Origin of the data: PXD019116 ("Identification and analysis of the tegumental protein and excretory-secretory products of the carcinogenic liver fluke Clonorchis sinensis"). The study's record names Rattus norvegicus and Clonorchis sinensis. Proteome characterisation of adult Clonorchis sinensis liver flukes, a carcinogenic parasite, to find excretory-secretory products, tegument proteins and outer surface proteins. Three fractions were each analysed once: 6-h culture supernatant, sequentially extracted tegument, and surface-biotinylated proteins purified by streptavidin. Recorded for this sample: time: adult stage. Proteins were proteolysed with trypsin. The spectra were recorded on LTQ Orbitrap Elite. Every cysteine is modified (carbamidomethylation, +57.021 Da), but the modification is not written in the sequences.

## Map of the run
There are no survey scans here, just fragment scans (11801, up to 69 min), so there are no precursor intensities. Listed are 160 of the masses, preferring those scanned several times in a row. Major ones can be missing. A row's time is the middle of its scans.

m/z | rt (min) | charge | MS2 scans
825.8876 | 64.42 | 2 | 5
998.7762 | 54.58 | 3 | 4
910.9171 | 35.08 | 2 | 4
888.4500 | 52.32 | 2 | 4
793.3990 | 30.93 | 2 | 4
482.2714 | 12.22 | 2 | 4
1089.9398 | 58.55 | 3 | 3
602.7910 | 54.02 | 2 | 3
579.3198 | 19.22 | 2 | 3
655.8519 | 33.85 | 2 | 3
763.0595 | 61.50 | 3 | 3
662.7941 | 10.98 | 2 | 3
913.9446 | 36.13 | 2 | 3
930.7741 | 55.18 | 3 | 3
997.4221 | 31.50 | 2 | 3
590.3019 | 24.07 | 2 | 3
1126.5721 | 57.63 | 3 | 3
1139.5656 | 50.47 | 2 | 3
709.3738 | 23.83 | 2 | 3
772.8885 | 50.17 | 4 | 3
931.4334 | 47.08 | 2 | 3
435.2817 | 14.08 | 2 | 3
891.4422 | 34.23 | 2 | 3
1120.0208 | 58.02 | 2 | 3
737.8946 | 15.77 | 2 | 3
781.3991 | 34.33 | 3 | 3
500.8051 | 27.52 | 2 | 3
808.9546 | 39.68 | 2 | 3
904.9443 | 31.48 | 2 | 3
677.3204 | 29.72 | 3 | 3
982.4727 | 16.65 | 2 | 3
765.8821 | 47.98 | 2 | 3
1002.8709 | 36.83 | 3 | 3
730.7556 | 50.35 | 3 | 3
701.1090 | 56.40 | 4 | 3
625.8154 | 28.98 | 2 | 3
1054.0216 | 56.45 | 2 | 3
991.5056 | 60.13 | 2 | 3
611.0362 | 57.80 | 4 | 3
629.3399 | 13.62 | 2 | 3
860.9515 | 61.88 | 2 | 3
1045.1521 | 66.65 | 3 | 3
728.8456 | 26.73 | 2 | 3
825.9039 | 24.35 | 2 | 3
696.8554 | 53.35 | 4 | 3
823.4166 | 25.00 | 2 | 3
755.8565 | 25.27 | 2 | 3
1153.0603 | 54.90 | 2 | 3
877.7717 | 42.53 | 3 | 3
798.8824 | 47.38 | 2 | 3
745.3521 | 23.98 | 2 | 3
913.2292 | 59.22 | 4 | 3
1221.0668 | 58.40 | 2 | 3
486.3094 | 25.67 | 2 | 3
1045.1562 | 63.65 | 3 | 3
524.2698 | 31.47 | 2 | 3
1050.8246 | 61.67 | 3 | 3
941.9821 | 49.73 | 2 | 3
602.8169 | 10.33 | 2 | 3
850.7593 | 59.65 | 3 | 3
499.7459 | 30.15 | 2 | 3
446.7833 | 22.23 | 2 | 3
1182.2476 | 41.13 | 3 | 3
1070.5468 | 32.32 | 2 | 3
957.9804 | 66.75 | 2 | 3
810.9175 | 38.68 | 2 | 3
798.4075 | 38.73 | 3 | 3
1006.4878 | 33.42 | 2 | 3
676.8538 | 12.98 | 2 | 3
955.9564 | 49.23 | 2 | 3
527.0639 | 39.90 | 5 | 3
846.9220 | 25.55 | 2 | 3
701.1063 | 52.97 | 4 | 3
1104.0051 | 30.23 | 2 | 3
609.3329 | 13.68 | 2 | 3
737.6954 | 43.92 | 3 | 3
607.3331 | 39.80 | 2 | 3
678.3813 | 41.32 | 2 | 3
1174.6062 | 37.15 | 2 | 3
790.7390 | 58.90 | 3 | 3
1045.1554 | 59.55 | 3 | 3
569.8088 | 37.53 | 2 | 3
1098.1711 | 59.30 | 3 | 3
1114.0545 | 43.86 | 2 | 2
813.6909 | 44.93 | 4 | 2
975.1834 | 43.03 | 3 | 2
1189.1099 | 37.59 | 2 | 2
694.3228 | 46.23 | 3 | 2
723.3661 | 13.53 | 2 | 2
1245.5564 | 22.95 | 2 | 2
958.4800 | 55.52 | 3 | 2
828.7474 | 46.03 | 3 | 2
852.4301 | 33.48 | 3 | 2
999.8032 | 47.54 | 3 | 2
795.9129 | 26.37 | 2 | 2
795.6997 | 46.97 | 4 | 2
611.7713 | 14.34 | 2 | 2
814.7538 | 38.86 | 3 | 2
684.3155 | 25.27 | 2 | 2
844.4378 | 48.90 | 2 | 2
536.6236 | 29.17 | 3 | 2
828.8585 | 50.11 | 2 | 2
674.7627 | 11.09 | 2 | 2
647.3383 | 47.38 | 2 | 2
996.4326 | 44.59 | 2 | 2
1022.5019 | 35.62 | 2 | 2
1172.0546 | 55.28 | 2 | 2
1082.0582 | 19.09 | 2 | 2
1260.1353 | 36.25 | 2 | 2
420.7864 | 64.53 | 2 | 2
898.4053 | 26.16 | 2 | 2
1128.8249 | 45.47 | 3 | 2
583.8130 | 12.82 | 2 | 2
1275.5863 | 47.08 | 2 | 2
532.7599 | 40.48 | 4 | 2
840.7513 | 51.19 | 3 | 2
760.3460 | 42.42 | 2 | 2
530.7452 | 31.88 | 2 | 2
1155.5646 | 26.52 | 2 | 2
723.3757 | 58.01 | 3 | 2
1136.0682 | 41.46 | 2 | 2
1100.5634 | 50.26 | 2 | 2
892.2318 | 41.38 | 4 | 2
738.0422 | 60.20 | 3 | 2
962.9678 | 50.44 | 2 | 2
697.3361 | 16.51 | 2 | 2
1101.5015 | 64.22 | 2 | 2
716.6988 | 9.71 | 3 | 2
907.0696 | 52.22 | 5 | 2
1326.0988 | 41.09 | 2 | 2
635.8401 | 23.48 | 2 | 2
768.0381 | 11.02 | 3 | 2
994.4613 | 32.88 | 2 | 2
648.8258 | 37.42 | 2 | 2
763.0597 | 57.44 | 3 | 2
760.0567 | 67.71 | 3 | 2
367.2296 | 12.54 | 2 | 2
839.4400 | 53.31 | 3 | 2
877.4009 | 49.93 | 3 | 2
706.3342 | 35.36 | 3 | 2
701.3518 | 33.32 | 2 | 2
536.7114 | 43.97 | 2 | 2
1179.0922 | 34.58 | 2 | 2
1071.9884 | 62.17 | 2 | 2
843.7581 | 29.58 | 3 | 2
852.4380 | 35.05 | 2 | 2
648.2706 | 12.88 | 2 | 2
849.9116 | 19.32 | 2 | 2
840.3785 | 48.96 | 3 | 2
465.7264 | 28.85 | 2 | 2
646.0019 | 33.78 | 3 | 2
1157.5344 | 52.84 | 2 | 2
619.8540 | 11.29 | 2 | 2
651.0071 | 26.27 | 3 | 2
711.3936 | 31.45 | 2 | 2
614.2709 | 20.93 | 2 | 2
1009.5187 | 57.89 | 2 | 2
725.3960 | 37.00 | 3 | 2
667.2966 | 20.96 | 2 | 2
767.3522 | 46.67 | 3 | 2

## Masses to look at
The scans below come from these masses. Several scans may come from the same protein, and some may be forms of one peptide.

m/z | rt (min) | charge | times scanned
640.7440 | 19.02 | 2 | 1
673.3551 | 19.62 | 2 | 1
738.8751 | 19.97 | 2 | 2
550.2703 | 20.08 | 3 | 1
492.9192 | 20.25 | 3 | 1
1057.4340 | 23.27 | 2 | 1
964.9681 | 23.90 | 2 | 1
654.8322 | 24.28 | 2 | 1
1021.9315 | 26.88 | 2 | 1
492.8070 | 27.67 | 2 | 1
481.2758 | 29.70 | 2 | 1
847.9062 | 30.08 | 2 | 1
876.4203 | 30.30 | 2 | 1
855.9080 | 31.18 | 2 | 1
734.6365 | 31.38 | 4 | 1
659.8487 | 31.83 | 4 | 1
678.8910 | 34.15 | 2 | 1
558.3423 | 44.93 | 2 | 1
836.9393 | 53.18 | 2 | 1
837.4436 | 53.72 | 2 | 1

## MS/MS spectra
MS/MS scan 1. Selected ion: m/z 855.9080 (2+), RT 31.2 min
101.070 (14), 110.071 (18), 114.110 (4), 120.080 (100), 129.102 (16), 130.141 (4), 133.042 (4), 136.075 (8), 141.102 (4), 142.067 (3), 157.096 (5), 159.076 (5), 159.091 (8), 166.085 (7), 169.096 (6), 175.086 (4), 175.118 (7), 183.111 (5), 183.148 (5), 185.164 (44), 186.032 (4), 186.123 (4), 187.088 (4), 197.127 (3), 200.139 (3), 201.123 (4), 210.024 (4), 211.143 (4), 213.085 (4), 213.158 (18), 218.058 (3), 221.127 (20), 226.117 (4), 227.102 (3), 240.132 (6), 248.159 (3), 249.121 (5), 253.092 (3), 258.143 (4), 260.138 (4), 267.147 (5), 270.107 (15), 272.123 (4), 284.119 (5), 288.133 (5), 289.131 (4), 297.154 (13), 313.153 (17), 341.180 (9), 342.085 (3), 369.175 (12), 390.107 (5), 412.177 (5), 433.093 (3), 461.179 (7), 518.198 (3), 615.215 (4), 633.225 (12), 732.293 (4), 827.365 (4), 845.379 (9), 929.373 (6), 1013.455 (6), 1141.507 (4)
Matched peaks: 166.085 -> y_1 +F, 313.153 -> y_2 +F, 213.158 -> b_2 +LV, 845.379 -> b_8, 827.365 -> b_8-H2O, 185.164 -> a_2, 240.132 -> int(VGT-H2O), 258.143 -> int(VGT), 272.123 -> int(VGD), 297.154 -> int(PAQ), 341.180 -> int(KDP), 390.107 -> int(GDGC), 412.177 -> int(DPAQ), 461.179 -> int(DGCK), 101.070 -> Imm-Q, 120.080 -> Imm-F, 133.042 -> Imm-C(cam)
Rank 1: LVGDGCKDPAQVGTFF, more likely than not, 80%
Source protein: Thioredoxin domain-containing protein 17 (CSKR_101005, A0A8T1M941), if the peptide is right

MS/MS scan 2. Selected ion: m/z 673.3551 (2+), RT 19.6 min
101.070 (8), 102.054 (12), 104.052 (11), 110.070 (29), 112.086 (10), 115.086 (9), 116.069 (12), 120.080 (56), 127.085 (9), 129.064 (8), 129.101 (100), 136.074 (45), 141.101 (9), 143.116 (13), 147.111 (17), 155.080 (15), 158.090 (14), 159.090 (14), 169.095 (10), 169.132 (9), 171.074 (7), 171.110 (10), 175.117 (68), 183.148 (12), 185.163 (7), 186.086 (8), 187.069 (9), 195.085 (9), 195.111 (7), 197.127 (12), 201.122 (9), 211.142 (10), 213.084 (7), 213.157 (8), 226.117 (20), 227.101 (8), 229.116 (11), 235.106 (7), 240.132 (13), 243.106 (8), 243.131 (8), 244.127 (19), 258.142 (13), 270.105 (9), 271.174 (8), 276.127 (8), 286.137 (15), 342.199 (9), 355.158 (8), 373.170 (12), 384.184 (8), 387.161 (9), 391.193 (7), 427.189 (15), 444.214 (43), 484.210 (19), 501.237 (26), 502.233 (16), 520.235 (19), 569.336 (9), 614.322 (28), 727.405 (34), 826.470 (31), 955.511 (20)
Matched peaks: 175.117 -> y_1 +R, 444.214 -> y_4 +PGD, 501.237 -> y_5 +G, 614.322 -> y_6 +L, 727.405 -> y_7 +I, 826.470 -> y_8 +V, 955.511 -> y_9 +E, 391.193 -> b_3 +FDK, 520.235 -> b_4 +E, 158.090 -> y_1-NH3, 427.189 -> y_4-NH3, 484.210 -> y_5-NH3, 235.106 -> a_2, 270.105 -> int(PGD), 342.199 -> int(EVI), 355.158 -> int(DKE-H2O), 373.170 -> int(DKE), 102.054 -> Imm-E, 112.086 -> Imm-R-NH3, 120.080 -> Imm-F
Rank 1: FDKEVILGPGDR, almost certain, 99%
Source protein: Uncharacterized protein (CLF_109936, G7YK00)

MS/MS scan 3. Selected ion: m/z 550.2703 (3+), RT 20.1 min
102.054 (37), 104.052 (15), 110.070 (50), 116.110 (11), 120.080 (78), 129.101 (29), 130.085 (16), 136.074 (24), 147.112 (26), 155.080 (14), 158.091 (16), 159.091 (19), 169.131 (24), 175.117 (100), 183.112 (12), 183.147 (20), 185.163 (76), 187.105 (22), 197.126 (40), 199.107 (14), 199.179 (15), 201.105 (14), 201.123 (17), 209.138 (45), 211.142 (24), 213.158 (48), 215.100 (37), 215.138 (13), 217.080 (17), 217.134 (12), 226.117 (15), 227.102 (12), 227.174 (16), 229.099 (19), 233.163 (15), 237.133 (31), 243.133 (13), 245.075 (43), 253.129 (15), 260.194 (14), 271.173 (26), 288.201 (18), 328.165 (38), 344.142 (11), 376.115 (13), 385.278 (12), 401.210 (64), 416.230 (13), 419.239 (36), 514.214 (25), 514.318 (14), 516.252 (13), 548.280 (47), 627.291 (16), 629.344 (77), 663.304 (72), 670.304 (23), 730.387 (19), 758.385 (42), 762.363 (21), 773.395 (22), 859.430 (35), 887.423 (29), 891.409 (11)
Matched peaks: 175.117 -> y_1 +R, 201.123 -> b_2 +TV, 401.210 -> b_4 +AE, 859.430 -> b_8, 158.091 -> y_1-NH3, 183.112 -> b_2-H2O, 102.054 -> Imm-E, 104.052 -> Imm-M
Rank 1: TVAENSEKNKM(+15.99)EPR, less likely, 20% / ILPSTSSSSCDNPKR, less likely, 10%
Source protein: Rho GTPase-activating protein 21 (Arhgap21, A0A8I6GDA1, Rattus norvegicus), if the peptide is right

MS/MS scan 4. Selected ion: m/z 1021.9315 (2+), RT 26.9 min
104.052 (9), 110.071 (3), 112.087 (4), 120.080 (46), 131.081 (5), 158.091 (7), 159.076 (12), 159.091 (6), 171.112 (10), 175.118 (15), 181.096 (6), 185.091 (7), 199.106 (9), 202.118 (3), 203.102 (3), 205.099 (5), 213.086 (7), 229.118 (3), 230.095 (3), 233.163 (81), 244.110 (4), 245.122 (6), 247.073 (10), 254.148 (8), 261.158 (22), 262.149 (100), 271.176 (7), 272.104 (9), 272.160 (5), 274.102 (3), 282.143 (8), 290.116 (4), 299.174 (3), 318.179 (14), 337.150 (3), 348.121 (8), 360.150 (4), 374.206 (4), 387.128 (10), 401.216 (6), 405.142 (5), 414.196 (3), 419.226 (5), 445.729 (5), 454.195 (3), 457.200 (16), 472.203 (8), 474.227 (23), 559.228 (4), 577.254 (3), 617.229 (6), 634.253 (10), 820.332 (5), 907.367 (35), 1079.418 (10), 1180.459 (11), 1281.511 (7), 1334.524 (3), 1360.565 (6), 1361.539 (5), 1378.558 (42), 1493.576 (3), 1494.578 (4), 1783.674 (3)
Matched peaks: 175.118 -> y_1 +R, 262.149 -> y_2 +S, 474.227 -> y_4 +PD, 634.253 -> y_5 +C, 820.332 -> y_6 +W, 907.367 -> y_7 +S, 1079.418 -> y_9 +GD, 1180.459 -> y_10 +T, 1281.511 -> y_11 +T, 1378.558 -> y_12 +P, 1493.576 -> y_13 +D, 261.158 -> b_2 +FI, 318.179 -> b_3 +G, 419.226 -> b_4 +T, 158.091 -> y_1-NH3, 245.122 -> y_2-NH3, 360.150 -> y_3-NH3, 457.200 -> y_4-NH3, 617.229 -> y_5-NH3, 1361.539 -> y_12-NH3, 401.216 -> b_4-H2O, 233.163 -> a_2, 131.081 -> int(GT-CO), 159.076 -> int(GT), 171.112 -> int(IG), 181.096 -> int(PT-H2O), 185.091 -> int(DP-CO), 199.106 -> int(PT), 203.102 -> int(TT), 213.086 -> int(DP), 247.073 -> int(MD), 254.148 -> int(IGT-H2O), 272.104 -> int(GTM-H2O), 272.160 -> int(IGT), 274.102 -> int(TGD), 290.116 -> int(GTM), 348.121 -> int(TMD), 405.142 -> int(GTMD), 472.203 -> int(PTTGD), 559.228 -> int(PTTGDS), 104.052 -> Imm-M, 112.087 -> Imm-R-NH3, 120.080 -> Imm-F, 159.091 -> Imm-W, 1494.578 -> y_13+i
Rank 1: FIGTMDPTTGDSWCPDSR, almost certain, 99%
Source protein: Thioredoxin domain-containing protein 17 (CSKR_101005, A0A8T1M941)

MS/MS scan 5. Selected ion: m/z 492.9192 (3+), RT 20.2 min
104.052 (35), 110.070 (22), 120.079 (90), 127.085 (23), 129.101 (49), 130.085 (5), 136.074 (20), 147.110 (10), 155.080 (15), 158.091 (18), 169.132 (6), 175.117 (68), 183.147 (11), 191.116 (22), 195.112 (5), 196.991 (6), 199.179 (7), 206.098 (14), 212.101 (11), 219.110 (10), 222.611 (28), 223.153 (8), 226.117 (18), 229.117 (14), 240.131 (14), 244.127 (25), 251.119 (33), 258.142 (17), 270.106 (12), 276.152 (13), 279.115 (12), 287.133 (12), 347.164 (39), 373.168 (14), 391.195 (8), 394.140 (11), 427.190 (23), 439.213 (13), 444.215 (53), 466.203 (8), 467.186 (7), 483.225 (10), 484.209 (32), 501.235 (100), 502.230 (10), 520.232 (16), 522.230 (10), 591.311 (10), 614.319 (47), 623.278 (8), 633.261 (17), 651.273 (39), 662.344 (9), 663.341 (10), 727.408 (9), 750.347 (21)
Against scan 2, this peptide measures about 131.04 Da heavier. Recurring here: scan 2's y_1, y_4, y_5, y_6 and y_7. Shifted by that mass: scan 2's b_3 to 522.230 (b_4 here), b_4 to 651.273 (b_5 here).
Matched peaks: 175.117 -> y_1 +R, 347.164 -> y_3 +GD, 444.215 -> y_4 +P, 222.611 -> y_4^2, 501.235 -> y_5 +G, 614.319 -> y_6 +L, 727.408 -> y_7 +I, 279.115 -> b_2 +MF, 394.140 -> b_3 +D, 522.230 -> b_4 +K, 651.273 -> b_5 +E, 750.347 -> b_6 +V, 158.091 -> y_1-NH3, 427.190 -> y_4-NH3, 483.225 -> y_5-H2O, 484.209 -> y_5-NH3, 591.311 -> y_11-NH3^2, 633.261 -> b_5-H2O, 251.119 -> a_2, 623.278 -> a_5, 127.085 -> int(GP-CO), 155.080 -> int(GP), 212.101 -> int(GPG), 229.117 -> int(EV), 240.131 -> int(KE-H2O), 244.127 -> int(DK), 258.142 -> int(KE), 270.106 -> int(PGD), 373.168 -> int(DKE), 391.195 -> int(FDK), 520.232 -> int(FDKE), 104.052 -> Imm-M, 120.079 -> Imm-F
Rank 1: MFDKEVILGPGDR, almost certain, 99%
Source protein: Uncharacterized protein (CLF_109936, G7YK00)

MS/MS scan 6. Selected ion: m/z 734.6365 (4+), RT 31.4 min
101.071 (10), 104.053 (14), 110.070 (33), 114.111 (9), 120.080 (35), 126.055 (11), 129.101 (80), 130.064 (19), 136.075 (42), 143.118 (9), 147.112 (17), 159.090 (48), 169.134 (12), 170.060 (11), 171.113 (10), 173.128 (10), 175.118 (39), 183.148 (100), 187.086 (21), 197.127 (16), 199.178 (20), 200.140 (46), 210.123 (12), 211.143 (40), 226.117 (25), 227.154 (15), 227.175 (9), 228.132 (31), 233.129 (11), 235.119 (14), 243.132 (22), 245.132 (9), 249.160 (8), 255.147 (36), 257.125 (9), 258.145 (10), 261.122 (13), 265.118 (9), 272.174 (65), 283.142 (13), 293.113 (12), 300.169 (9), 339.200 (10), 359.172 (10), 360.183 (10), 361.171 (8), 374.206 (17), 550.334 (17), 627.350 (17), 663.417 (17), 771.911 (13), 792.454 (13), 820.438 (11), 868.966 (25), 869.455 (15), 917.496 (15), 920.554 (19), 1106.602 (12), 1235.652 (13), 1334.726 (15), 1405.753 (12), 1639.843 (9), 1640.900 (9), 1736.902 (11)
Matched peaks: 175.118 -> y_1 +R, 550.334 -> y_4 +YVI, 663.417 -> y_5 +I, 792.454 -> y_6 +E, 920.554 -> y_7 +K, 1106.602 -> y_9 +AD, 1235.652 -> y_10 +E, 1334.726 -> y_11 +V, 1405.753 -> y_12 +A, 771.911 -> y_13^2 +H, 1639.843 -> y_14 +P, 820.438 -> y_14^2, 1736.902 -> y_15 +P, 868.966 -> y_15^2, 917.496 -> y_16^2 +P, 300.169 -> b_2 +WL, 272.174 -> a_2, 374.206 -> int(PIY), 110.070 -> Imm-H, 136.075 -> Imm-Y, 159.090 -> Imm-W
Rank 1: WLPIYEGDKPPPHAVEADKEIYVIR, almost certain, 99%
Source protein: Uncharacterized protein (CLF_102703, H2KPW5)

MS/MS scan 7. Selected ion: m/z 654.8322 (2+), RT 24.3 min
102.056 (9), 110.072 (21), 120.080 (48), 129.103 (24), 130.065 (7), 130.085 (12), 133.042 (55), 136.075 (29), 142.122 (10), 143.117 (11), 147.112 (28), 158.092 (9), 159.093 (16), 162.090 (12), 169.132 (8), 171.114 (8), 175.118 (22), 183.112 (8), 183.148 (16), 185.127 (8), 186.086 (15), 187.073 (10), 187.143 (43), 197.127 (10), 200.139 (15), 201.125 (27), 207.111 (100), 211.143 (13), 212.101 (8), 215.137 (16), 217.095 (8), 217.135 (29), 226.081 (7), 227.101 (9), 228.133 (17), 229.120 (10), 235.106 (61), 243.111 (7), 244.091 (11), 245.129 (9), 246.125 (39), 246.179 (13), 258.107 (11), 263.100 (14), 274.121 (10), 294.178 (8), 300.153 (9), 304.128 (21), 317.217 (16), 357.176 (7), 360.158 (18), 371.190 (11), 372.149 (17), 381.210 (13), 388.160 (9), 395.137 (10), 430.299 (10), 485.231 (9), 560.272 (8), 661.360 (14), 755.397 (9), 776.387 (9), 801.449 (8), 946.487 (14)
Matched peaks: 147.112 -> y_1 +K, 246.179 -> y_2 +V, 317.217 -> y_3 +A, 430.299 -> y_4 +I, 801.449 -> y_8, 235.106 -> b_2 +SF, 395.137 -> b_3 +C, 130.085 -> y_1-NH3, 217.095 -> b_2-H2O, 207.111 -> a_2, 258.107 -> int(AGE), 300.153 -> int(GEI), 371.190 -> int(AGEI), 372.149 -> int(NAGE), 388.160 -> int(CLN), 102.056 -> Imm-E, 120.080 -> Imm-F, 133.042 -> Imm-C(cam)
Rank 1: SFCLNAGEIAVK, almost certain, 99%
Source protein: Thioredoxin domain-containing protein 17 (CSKR_101005, A0A8T1M941)

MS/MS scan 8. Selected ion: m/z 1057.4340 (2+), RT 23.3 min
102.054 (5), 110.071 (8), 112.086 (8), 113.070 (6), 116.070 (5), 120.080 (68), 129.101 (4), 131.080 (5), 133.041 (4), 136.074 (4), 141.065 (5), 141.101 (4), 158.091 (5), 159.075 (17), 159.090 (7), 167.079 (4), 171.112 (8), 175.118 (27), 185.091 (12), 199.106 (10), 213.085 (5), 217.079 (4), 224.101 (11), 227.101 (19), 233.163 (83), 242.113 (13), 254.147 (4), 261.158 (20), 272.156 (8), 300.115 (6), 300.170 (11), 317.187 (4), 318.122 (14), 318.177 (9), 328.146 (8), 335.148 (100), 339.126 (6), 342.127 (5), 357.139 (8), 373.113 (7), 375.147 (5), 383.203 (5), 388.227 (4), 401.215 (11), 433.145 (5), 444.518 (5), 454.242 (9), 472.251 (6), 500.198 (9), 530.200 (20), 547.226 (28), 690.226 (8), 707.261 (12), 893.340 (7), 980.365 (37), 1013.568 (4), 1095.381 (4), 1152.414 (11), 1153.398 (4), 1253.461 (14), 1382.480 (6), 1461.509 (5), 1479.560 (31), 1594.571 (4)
Matched peaks: 175.118 -> y_1 +R, 335.148 -> y_2 +C, 547.226 -> y_4 +PD, 707.261 -> y_5 +C, 893.340 -> y_6 +W, 980.365 -> y_7 +S, 1152.414 -> y_9 +GD, 1253.461 -> y_10 +T, 1479.560 -> y_12 +PE, 1594.571 -> y_13 +D, 261.158 -> b_2 +FI, 318.177 -> b_3 +G, 158.091 -> y_1-NH3, 318.122 -> y_2-NH3, 433.145 -> y_3-NH3, 530.200 -> y_4-NH3, 690.226 -> y_5-NH3, 300.170 -> b_3-H2O, 401.215 -> b_4-H2O, 233.163 -> a_2, 131.080 -> int(GT-CO), 141.065 -> int(GT-H2O), 159.075 -> int(GT), 171.112 -> int(IG), 185.091 -> int(DP-CO), 199.106 -> int(PE-CO), 213.085 -> int(DP), 217.079 -> int(TD), 227.101 -> int(PE), 328.146 -> int(PET), 342.127 -> int(DPE), 373.113 -> int(CPD), 375.147 -> int(GTTD), 500.198 -> int(PETGD), 102.054 -> Imm-E, 112.086 -> Imm-R-NH3, 120.080 -> Imm-F, 133.041 -> Imm-C(cam), 159.090 -> Imm-W
Rank 1: FIGTTDPETGDSWCPDCR, almost certain, 99%
Source protein: Thioredoxin domain-containing protein 17 (CSKR_101005, A0A8T1M941)

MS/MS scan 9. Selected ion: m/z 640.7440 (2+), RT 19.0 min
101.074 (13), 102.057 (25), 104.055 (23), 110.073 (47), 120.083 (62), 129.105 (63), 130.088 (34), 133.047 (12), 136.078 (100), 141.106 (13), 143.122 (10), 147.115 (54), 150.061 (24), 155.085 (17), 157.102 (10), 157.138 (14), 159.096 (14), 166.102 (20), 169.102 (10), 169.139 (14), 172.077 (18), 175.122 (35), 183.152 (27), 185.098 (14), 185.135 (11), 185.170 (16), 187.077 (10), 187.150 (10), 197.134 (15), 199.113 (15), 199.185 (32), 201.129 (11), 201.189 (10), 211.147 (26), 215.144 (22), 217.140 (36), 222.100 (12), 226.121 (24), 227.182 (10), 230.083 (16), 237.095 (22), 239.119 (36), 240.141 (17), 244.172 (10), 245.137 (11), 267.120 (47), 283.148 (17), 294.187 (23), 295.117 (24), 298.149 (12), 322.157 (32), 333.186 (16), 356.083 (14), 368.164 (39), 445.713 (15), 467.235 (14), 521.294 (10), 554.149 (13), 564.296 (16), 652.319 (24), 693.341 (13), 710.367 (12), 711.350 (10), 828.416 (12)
Matched peaks: nothing assigned
Rank 1: not identified

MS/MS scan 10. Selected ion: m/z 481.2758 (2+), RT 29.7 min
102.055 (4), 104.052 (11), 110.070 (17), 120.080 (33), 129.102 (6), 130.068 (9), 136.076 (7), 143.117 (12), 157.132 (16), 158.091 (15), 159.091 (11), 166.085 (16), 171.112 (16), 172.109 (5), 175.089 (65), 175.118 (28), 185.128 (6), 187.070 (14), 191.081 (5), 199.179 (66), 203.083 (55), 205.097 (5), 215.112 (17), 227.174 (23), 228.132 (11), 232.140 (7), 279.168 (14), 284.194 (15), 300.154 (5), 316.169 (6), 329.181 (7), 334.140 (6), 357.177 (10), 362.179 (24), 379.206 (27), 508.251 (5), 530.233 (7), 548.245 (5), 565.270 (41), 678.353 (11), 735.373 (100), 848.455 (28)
Matched peaks: 175.118 -> y_1 +R, 232.140 -> y_2 +G, 379.206 -> y_3 +F, 508.251 -> y_4 +E, 565.270 -> y_5 +G, 678.353 -> y_6 +L, 735.373 -> y_7 +G, 848.455 -> y_8 +L, 227.174 -> b_2 +IL, 284.194 -> b_3 +G, 158.091 -> y_1-NH3, 215.112 -> y_2-NH3, 362.179 -> y_3-NH3, 548.245 -> y_5-NH3, 199.179 -> a_2, 143.117 -> int(LG-CO), 171.112 -> int(LG), 187.070 -> int(GE), 205.097 -> int(FG), 228.132 -> int(GLG), 300.154 -> int(LGE), 334.140 -> int(GEF), 357.177 -> int(GLGE), 102.055 -> Imm-E, 120.080 -> Imm-F
Rank 1: ILGLGEFGR, almost certain, 99%
Source protein: Echinoderm microtubule-associated protein-like 1 (CSKR_111618, A0A8T1MGX4)

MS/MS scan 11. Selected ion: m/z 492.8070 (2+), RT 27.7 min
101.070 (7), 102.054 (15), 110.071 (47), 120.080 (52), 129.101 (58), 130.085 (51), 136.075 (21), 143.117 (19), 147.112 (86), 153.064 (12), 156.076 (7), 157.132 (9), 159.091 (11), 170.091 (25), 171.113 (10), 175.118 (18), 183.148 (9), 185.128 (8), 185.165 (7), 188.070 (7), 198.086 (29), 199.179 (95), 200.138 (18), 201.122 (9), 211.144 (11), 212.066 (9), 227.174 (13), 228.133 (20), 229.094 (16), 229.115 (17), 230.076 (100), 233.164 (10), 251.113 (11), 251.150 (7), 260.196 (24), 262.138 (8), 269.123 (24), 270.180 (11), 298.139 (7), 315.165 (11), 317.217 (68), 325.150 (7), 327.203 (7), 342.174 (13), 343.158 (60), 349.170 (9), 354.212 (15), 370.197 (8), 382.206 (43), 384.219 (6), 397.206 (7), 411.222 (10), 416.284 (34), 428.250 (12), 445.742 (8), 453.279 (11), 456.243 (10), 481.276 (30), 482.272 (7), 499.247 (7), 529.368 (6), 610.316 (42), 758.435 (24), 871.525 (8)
Matched peaks: 147.112 -> y_1 +K, 260.196 -> y_2 +L, 317.217 -> y_3 +G, 416.284 -> y_4 +V, 529.368 -> y_5 +L, 758.435 -> y_7 +NN(+0.98), 871.525 -> y_8 +L, 227.174 -> b_2 +LL, 456.243 -> b_4 +NN(+0.98), 129.101 -> y_1-H2O, 130.085 -> y_1-NH3, 199.179 -> a_2, 428.250 -> a_4, 270.180 -> int(LVG), 343.158 -> int(LNN(+0.98))
Rank 1: LLNN(+0.98)LVGLK, about even, 60% / LLN(+0.98)NLVGLK, less likely, 35%
Source protein: Carbonic anhydrase 2 (CSKR_100863, A0A8T1M4I5)

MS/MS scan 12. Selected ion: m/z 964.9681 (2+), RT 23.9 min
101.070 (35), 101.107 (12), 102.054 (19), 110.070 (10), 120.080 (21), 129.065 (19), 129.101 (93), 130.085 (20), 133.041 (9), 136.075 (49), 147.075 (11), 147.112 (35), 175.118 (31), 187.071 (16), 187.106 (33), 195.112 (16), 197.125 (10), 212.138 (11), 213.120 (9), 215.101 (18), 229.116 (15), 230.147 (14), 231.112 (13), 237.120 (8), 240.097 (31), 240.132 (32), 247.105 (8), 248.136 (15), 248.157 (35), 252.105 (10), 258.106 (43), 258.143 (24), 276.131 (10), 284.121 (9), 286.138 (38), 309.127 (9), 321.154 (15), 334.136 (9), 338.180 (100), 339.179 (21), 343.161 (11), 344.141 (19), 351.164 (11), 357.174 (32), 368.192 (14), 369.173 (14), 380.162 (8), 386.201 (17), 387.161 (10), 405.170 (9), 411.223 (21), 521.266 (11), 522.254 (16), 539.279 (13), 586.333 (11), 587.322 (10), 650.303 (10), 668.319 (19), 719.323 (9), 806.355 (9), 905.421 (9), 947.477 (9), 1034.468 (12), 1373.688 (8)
Matched peaks: 147.112 -> y_1 +K, 248.157 -> y_2 +T, 411.223 -> y_3 +Y, 539.279 -> y_4 +Q, 668.319 -> y_5 +E, 258.143 -> b_2 +KE, 386.201 -> b_3 +Q, 719.323 -> b_6 +FAD, 806.355 -> b_7 +S, 905.421 -> b_8 +V, 1034.468 -> b_9 +E, 129.101 -> y_1-H2O, 130.085 -> y_1-NH3, 521.266 -> y_4-H2O, 522.254 -> y_4-NH3, 650.303 -> y_5-H2O, 240.132 -> b_2-H2O, 368.192 -> b_3-H2O, 369.173 -> b_3-NH3, 101.107 -> a_1, 230.147 -> a_2, 334.136 -> int(FAD), 357.174 -> int(VEQ), 387.161 -> int(EQF-H2O), 405.170 -> int(EQF), 101.070 -> Imm-Q, 102.054 -> Imm-E, 120.080 -> Imm-F, 136.075 -> Imm-Y
Rank 1: KEQFADSVEQVEQYTK, almost certain, 99%
Source protein: Thioredoxin domain-containing protein 17 (CSKR_101005, A0A8T1M941)

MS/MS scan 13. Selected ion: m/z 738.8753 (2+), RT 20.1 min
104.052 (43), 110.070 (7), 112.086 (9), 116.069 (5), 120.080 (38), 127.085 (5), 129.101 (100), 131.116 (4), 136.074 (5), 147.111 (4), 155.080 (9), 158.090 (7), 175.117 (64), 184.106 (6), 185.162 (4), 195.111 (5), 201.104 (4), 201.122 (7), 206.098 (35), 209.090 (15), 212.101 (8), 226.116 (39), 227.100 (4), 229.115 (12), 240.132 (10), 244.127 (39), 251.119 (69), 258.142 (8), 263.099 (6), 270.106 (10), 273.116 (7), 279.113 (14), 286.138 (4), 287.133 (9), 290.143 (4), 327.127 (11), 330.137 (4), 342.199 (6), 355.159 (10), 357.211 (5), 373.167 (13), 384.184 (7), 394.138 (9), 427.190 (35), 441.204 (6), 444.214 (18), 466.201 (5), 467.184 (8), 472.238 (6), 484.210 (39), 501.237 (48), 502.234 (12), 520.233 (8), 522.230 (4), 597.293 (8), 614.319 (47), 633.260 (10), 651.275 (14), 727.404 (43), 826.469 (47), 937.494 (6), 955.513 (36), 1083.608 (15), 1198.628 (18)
Same neutral mass as scan 5, at another charge and at about the same time. The peaks in common include that scan's b_3, b_4, b_5, y_1, y_4, y_5, y_6 and y_7.
Matched peaks: 175.117 -> y_1 +R, 290.143 -> y_2 +D, 444.214 -> y_4 +PG, 501.237 -> y_5 +G, 614.319 -> y_6 +L, 727.404 -> y_7 +I, 826.469 -> y_8 +V, 955.513 -> y_9 +E, 1083.608 -> y_10 +K, 1198.628 -> y_11 +D, 279.113 -> b_2 +MF, 394.138 -> b_3 +D, 522.230 -> b_4 +K, 651.275 -> b_5 +E, 158.090 -> y_1-NH3, 273.116 -> y_2-NH3, 330.137 -> y_3-NH3, 427.190 -> y_4-NH3, 484.210 -> y_5-NH3, 597.293 -> y_6-NH3, 937.494 -> y_9-H2O, 633.260 -> b_5-H2O, 251.119 -> a_2, 127.085 -> int(GP-CO), 155.080 -> int(GP), 201.122 -> int(EV-CO), 212.101 -> int(GPG), 229.115 -> int(EV), 240.132 -> int(KE-H2O), 244.127 -> int(DK), 258.142 -> int(KE), 263.099 -> int(FD), 270.106 -> int(PGD), 327.127 -> int(GPGD), 342.199 -> int(EVI), 355.159 -> int(DKE-H2O), 357.211 -> int(KEV), 373.167 -> int(DKE), 472.238 -> int(DKEV), 520.233 -> int(FDKE), 104.052 -> Imm-M, 112.086 -> Imm-R-NH3, 120.080 -> Imm-F
Rank 1: MFDKEVILGPGDR, almost certain, 99%
Source protein: Uncharacterized protein (CLF_109936, G7YK00)

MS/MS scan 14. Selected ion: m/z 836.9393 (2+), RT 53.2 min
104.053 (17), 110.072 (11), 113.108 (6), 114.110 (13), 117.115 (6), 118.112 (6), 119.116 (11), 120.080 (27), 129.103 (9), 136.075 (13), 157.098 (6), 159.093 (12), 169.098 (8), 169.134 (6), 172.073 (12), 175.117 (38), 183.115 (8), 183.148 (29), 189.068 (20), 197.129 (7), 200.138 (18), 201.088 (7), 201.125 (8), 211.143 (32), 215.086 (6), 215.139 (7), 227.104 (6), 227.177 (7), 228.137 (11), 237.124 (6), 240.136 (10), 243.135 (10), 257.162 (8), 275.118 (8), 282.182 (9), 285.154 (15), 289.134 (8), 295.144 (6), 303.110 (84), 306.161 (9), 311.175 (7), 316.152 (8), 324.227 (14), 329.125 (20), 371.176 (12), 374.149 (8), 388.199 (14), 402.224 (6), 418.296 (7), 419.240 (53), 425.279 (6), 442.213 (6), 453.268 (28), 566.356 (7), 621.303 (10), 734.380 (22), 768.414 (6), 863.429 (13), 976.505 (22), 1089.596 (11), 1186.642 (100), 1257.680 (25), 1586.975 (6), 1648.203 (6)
Matched peaks: 175.117 -> y_1 +R, 306.161 -> y_2 +M, 419.240 -> y_3 +L, 621.303 -> y_5 +SD, 734.380 -> y_6 +I, 863.429 -> y_7 +E, 976.505 -> y_8 +L, 1089.596 -> y_9 +L, 1186.642 -> y_10 +P, 1257.680 -> y_11 +A, 189.068 -> b_2 +MG, 303.110 -> b_3 +N, 289.134 -> y_2-NH3, 275.118 -> a_3, 183.148 -> int(PL-CO), 211.143 -> int(PL), 215.139 -> int(LE-CO), 243.135 -> int(LE), 282.182 -> int(IAP), 285.154 -> int(GNI), 324.227 -> int(PLL), 453.268 -> int(PLLE), 104.053 -> Imm-M
Rank 1: MGNIAPLLEISDLMR, almost certain, 99%
Source protein: Smoothelin (CSKR_108623, A0A8T1MD02)

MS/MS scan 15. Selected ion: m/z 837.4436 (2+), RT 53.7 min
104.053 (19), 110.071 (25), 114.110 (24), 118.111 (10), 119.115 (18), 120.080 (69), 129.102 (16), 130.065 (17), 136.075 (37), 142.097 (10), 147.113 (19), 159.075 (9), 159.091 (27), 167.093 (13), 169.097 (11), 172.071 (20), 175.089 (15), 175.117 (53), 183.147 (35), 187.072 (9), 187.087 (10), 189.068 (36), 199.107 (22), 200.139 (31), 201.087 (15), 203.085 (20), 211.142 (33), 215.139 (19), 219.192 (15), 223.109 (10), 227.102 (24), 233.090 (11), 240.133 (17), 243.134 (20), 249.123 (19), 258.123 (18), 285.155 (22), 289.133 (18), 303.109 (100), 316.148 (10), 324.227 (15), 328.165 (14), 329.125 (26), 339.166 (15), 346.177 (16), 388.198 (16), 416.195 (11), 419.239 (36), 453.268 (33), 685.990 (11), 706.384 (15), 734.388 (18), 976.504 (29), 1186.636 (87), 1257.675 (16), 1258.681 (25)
Matched peaks: 175.117 -> y_1 +R, 419.239 -> y_3 +LM, 976.504 -> y_8, 1186.636 -> y_10 +PL, 1257.675 -> y_11 +A, 189.068 -> b_2 +MG, 303.109 -> b_3 +N, 416.195 -> b_4 +I, 289.133 -> y_2-NH3, 388.198 -> a_4, 285.155 -> int(GNI), 316.148 -> int(ISD), 324.227 -> int(PLL), 453.268 -> int(PLLE), 104.053 -> Imm-M, 1258.681 -> y_11+i
Rank 1: MGNIAPLLEISDLMR with an M+1 precursor, almost certain, 99%
Source protein: Smoothelin (CSKR_108623, A0A8T1MD02)

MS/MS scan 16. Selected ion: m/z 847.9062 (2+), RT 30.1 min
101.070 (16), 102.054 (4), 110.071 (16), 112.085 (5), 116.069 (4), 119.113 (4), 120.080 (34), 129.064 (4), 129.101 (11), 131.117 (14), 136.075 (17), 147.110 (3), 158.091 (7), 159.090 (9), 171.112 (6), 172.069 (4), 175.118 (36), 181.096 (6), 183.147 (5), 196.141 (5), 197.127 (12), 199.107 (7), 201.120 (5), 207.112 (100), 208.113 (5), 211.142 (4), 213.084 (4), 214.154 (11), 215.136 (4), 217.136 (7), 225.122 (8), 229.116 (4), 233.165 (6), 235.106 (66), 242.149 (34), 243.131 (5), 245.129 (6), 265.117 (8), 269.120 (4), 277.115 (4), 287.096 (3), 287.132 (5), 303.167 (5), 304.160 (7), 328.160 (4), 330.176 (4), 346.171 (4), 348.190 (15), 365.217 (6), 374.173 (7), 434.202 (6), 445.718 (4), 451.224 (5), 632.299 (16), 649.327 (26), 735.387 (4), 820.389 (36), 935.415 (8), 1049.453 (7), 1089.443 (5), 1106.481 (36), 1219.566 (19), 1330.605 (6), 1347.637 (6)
Matched peaks: 175.118 -> y_1 +R, 304.160 -> y_2 +E, 451.224 -> y_3 +F, 649.327 -> y_5 +PT, 820.389 -> y_7 +GN, 935.415 -> y_8 +D, 1049.453 -> y_9 +N, 1106.481 -> y_10 +G, 1219.566 -> y_11 +L, 235.106 -> b_2 +SF, 348.190 -> b_3 +L, 158.091 -> y_1-NH3, 287.132 -> y_2-NH3, 434.202 -> y_3-NH3, 632.299 -> y_5-NH3, 1089.443 -> y_10-NH3, 1330.605 -> y_12-NH3, 330.176 -> b_3-H2O, 207.112 -> a_2, 171.112 -> int(LG), 172.069 -> int(GN), 181.096 -> int(PT-H2O), 199.107 -> int(PT), 214.154 -> int(LQ-CO), 242.149 -> int(LQ), 269.120 -> int(GNP), 277.115 -> int(FE), 287.096 -> int(GND), 346.171 -> int(PTF), 101.070 -> Imm-Q, 102.054 -> Imm-E, 112.085 -> Imm-R-NH3, 120.080 -> Imm-F, 208.113 -> a_2+i
Rank 1: SFLQLGNDGNPTFER, almost certain, 99%
Source protein: Carbonic anhydrase 2 (CSKR_100863, A0A8T1M4I5)

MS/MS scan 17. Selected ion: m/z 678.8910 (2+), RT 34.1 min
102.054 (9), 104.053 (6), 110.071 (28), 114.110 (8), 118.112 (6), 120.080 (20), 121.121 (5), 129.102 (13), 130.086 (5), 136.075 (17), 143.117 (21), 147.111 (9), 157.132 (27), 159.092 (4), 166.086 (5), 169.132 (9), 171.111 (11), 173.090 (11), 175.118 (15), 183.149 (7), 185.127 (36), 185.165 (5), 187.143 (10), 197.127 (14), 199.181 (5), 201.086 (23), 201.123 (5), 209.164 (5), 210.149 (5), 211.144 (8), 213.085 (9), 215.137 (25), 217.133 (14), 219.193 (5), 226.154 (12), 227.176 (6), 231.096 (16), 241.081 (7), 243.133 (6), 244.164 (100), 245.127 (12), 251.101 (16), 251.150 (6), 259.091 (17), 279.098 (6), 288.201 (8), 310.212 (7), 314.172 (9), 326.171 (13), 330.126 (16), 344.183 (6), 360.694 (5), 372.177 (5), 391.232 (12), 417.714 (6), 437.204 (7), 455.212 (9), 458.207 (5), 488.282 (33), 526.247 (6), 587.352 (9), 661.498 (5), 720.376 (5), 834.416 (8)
Matched peaks: 147.111 -> y_1 +K, 244.164 -> y_2 +P, 391.232 -> y_3 +F, 488.282 -> y_4 +P, 587.352 -> y_5 +V, 185.127 -> b_2 +IA, 314.172 -> b_3 +E, 129.102 -> y_1-H2O, 130.086 -> y_1-NH3, 226.154 -> y_2-H2O, 157.132 -> a_2, 310.212 -> int(IVP), 330.126 -> int(AEE), 372.177 -> int(EEL), 102.054 -> Imm-E, 120.080 -> Imm-F
Rank 1: IAEELTIVPFPK, almost certain, 99%
Source protein: Leucyl aminopeptidase yscIV (CSKR_103728, A0A8T1M8L8)

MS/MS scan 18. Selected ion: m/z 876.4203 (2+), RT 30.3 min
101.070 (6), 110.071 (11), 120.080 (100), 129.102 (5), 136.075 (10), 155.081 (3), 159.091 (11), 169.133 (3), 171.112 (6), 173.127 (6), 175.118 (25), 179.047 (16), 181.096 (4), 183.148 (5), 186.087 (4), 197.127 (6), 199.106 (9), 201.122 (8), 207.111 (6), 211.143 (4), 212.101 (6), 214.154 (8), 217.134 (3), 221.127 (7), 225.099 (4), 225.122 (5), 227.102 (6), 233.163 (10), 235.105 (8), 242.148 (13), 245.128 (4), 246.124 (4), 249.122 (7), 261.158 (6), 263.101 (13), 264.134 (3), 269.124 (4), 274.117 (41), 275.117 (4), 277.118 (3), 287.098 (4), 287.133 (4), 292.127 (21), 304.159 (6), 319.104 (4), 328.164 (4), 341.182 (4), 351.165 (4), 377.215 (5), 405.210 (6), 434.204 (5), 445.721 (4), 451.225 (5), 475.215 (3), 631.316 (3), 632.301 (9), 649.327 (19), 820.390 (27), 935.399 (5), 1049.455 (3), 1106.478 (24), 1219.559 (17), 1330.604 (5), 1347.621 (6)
Compared with scan 16, the neutral mass is about 57.03 Da heavier. The peaks in common include scan 16's y_1, y_2, y_3, y_5, y_7, y_9, y_10 and y_11. Moved by the same mass: scan 16's b_2 to 292.127 (b_3 here), b_3 to 405.210 (b_4 here).
Matched peaks: 175.118 -> y_1 +R, 304.159 -> y_2 +E, 451.225 -> y_3 +F, 649.327 -> y_5 +PT, 820.390 -> y_7 +GN, 1049.455 -> y_9 +ND, 1106.478 -> y_10 +G, 1219.559 -> y_11 +L, 1347.621 -> y_12 +Q, 292.127 -> b_3 +GSF, 405.210 -> b_4 +L, 287.133 -> y_2-NH3, 434.204 -> y_3-NH3, 631.316 -> y_5-H2O, 632.301 -> y_5-NH3, 1330.604 -> y_12-NH3, 274.117 -> b_3-H2O, 264.134 -> a_3, 377.215 -> a_4, 171.112 -> int(LG), 181.096 -> int(PT-H2O), 199.106 -> int(PT), 207.111 -> int(SF-CO), 212.101 -> int(NP), 214.154 -> int(LQ-CO), 221.127 -> int(TF-CO), 233.163 -> int(FL-CO), 235.105 -> int(SF), 242.148 -> int(LQ), 249.122 -> int(TF), 261.158 -> int(FL), 269.124 -> int(GNP), 277.118 -> int(FE), 287.098 -> int(GND), 475.215 -> int(PTFE), 101.070 -> Imm-Q, 120.080 -> Imm-F
Rank 1: GSFLQLGNDGNPTFER, almost certain, 99%
Source protein: Carbonic anhydrase 2 (CSKR_100863, A0A8T1M4I5)

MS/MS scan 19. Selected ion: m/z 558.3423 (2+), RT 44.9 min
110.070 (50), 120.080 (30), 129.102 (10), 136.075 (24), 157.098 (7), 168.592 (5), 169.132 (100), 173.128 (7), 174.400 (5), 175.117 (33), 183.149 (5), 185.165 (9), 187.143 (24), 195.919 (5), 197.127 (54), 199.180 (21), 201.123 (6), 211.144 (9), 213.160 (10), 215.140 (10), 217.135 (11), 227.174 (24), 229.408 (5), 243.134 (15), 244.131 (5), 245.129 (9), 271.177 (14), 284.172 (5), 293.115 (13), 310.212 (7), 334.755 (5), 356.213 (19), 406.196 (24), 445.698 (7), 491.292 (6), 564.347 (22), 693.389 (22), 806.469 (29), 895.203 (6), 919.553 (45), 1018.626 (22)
Matched peaks: nothing assigned
Rank 1: none found

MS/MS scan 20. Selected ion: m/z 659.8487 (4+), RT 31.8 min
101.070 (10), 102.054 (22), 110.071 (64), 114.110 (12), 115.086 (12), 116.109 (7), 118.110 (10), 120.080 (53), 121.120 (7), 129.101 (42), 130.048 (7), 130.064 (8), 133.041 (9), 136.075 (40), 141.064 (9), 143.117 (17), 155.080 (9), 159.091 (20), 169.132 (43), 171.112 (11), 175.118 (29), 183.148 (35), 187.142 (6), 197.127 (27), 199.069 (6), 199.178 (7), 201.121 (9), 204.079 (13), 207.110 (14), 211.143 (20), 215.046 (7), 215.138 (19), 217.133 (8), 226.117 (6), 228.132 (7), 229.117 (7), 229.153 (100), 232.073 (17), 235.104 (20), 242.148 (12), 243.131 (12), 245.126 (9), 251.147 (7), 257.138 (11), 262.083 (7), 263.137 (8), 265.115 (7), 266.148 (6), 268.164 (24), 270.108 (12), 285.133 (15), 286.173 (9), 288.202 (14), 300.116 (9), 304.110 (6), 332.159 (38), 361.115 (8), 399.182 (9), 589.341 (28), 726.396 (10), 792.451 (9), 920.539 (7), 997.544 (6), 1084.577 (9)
Matched peaks: 175.118 -> y_1 +R, 288.202 -> y_2 +I, 792.451 -> y_6, 211.143 -> b_2 +PI, 183.148 -> a_2, 102.054 -> Imm-E, 110.071 -> Imm-H, 136.075 -> Imm-Y
Rank 1: PIYEGDKPPPHAVEADKEIYVIR, less likely, 35%
Source protein: Uncharacterized protein (CLF_102703, H2KPW5), if the peptide is right

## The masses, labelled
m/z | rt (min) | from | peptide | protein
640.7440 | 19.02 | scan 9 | unknown | -
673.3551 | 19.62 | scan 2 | FDKEVILGPGDR | Uncharacterized protein (G7YK00)
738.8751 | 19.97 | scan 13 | MFDKEVILGPGDR | Uncharacterized protein (G7YK00)
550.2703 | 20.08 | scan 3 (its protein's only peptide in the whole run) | TVAENSEKNKM(+15.99)EPR (only a guess) | Arhgap21, if the peptide is right (rests on one peptide)
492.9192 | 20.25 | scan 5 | MFDKEVILGPGDR | Uncharacterized protein (G7YK00)
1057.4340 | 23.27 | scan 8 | FIGTTDPETGDSWCPDCR | Thioredoxin domain-containing protein 17 (A0A8T1M941)
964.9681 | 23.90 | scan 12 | KEQFADSVEQVEQYTK | Thioredoxin domain-containing protein 17 (A0A8T1M941)
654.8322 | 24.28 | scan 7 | SFCLNAGEIAVK | Thioredoxin domain-containing protein 17 (A0A8T1M941)
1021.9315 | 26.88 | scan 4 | FIGTMDPTTGDSWCPDSR | Thioredoxin domain-containing protein 17 (A0A8T1M941)
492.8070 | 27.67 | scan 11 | LLNN(+0.98)LVGLK (site uncertain) | Carbonic anhydrase 2 (A0A8T1M4I5)
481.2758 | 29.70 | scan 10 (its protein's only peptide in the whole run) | ILGLGEFGR | Echinoderm microtubule-associated protein-like 1 (A0A8T1MGX4) (rests on one peptide)
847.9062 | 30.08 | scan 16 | SFLQLGNDGNPTFER | Carbonic anhydrase 2 (A0A8T1M4I5)
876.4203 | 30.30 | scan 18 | GSFLQLGNDGNPTFER | Carbonic anhydrase 2 (A0A8T1M4I5)
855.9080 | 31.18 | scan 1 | LVGDGCKDPAQVGTFF (uncertain) | Thioredoxin domain-containing protein 17 (A0A8T1M941), if the peptide is right
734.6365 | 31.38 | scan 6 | WLPIYEGDKPPPHAVEADKEIYVIR | Uncharacterized protein (H2KPW5)
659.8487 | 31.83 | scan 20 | PIYEGDKPPPHAVEADKEIYVIR (only a guess) | Uncharacterized protein (H2KPW5), if the peptide is right
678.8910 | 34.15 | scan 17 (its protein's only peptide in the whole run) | IAEELTIVPFPK | Leucyl aminopeptidase yscIV (A0A8T1M8L8) (rests on one peptide)
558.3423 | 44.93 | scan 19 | unknown | -
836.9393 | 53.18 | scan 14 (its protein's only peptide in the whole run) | MGNIAPLLEISDLMR | Smoothelin (A0A8T1MD02) (rests on one peptide)
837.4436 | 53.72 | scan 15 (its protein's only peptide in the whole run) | MGNIAPLLEISDLMR with an M+1 precursor | Smoothelin (A0A8T1MD02) (rests on one peptide)

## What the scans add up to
- Scans 2, 5 and 13: 2 peptides of Uncharacterized protein (CLF_109936, G7YK00). These scans cover residues 66-78 of its 105 residues.
- Scans 4, 7, 8 and 12: 4 peptides of Thioredoxin domain-containing protein 17 (CSKR_101005, A0A8T1M941). These scans cover residues 82-97, 110-127, 217-234 and 287-298 of its 319 residues. Scan 1 may belong here too.
- Scans 11, 16 and 18: 3 peptides of Carbonic anhydrase 2 (CSKR_100863, A0A8T1M4I5). These scans cover residues 139-163 of its 255 residues.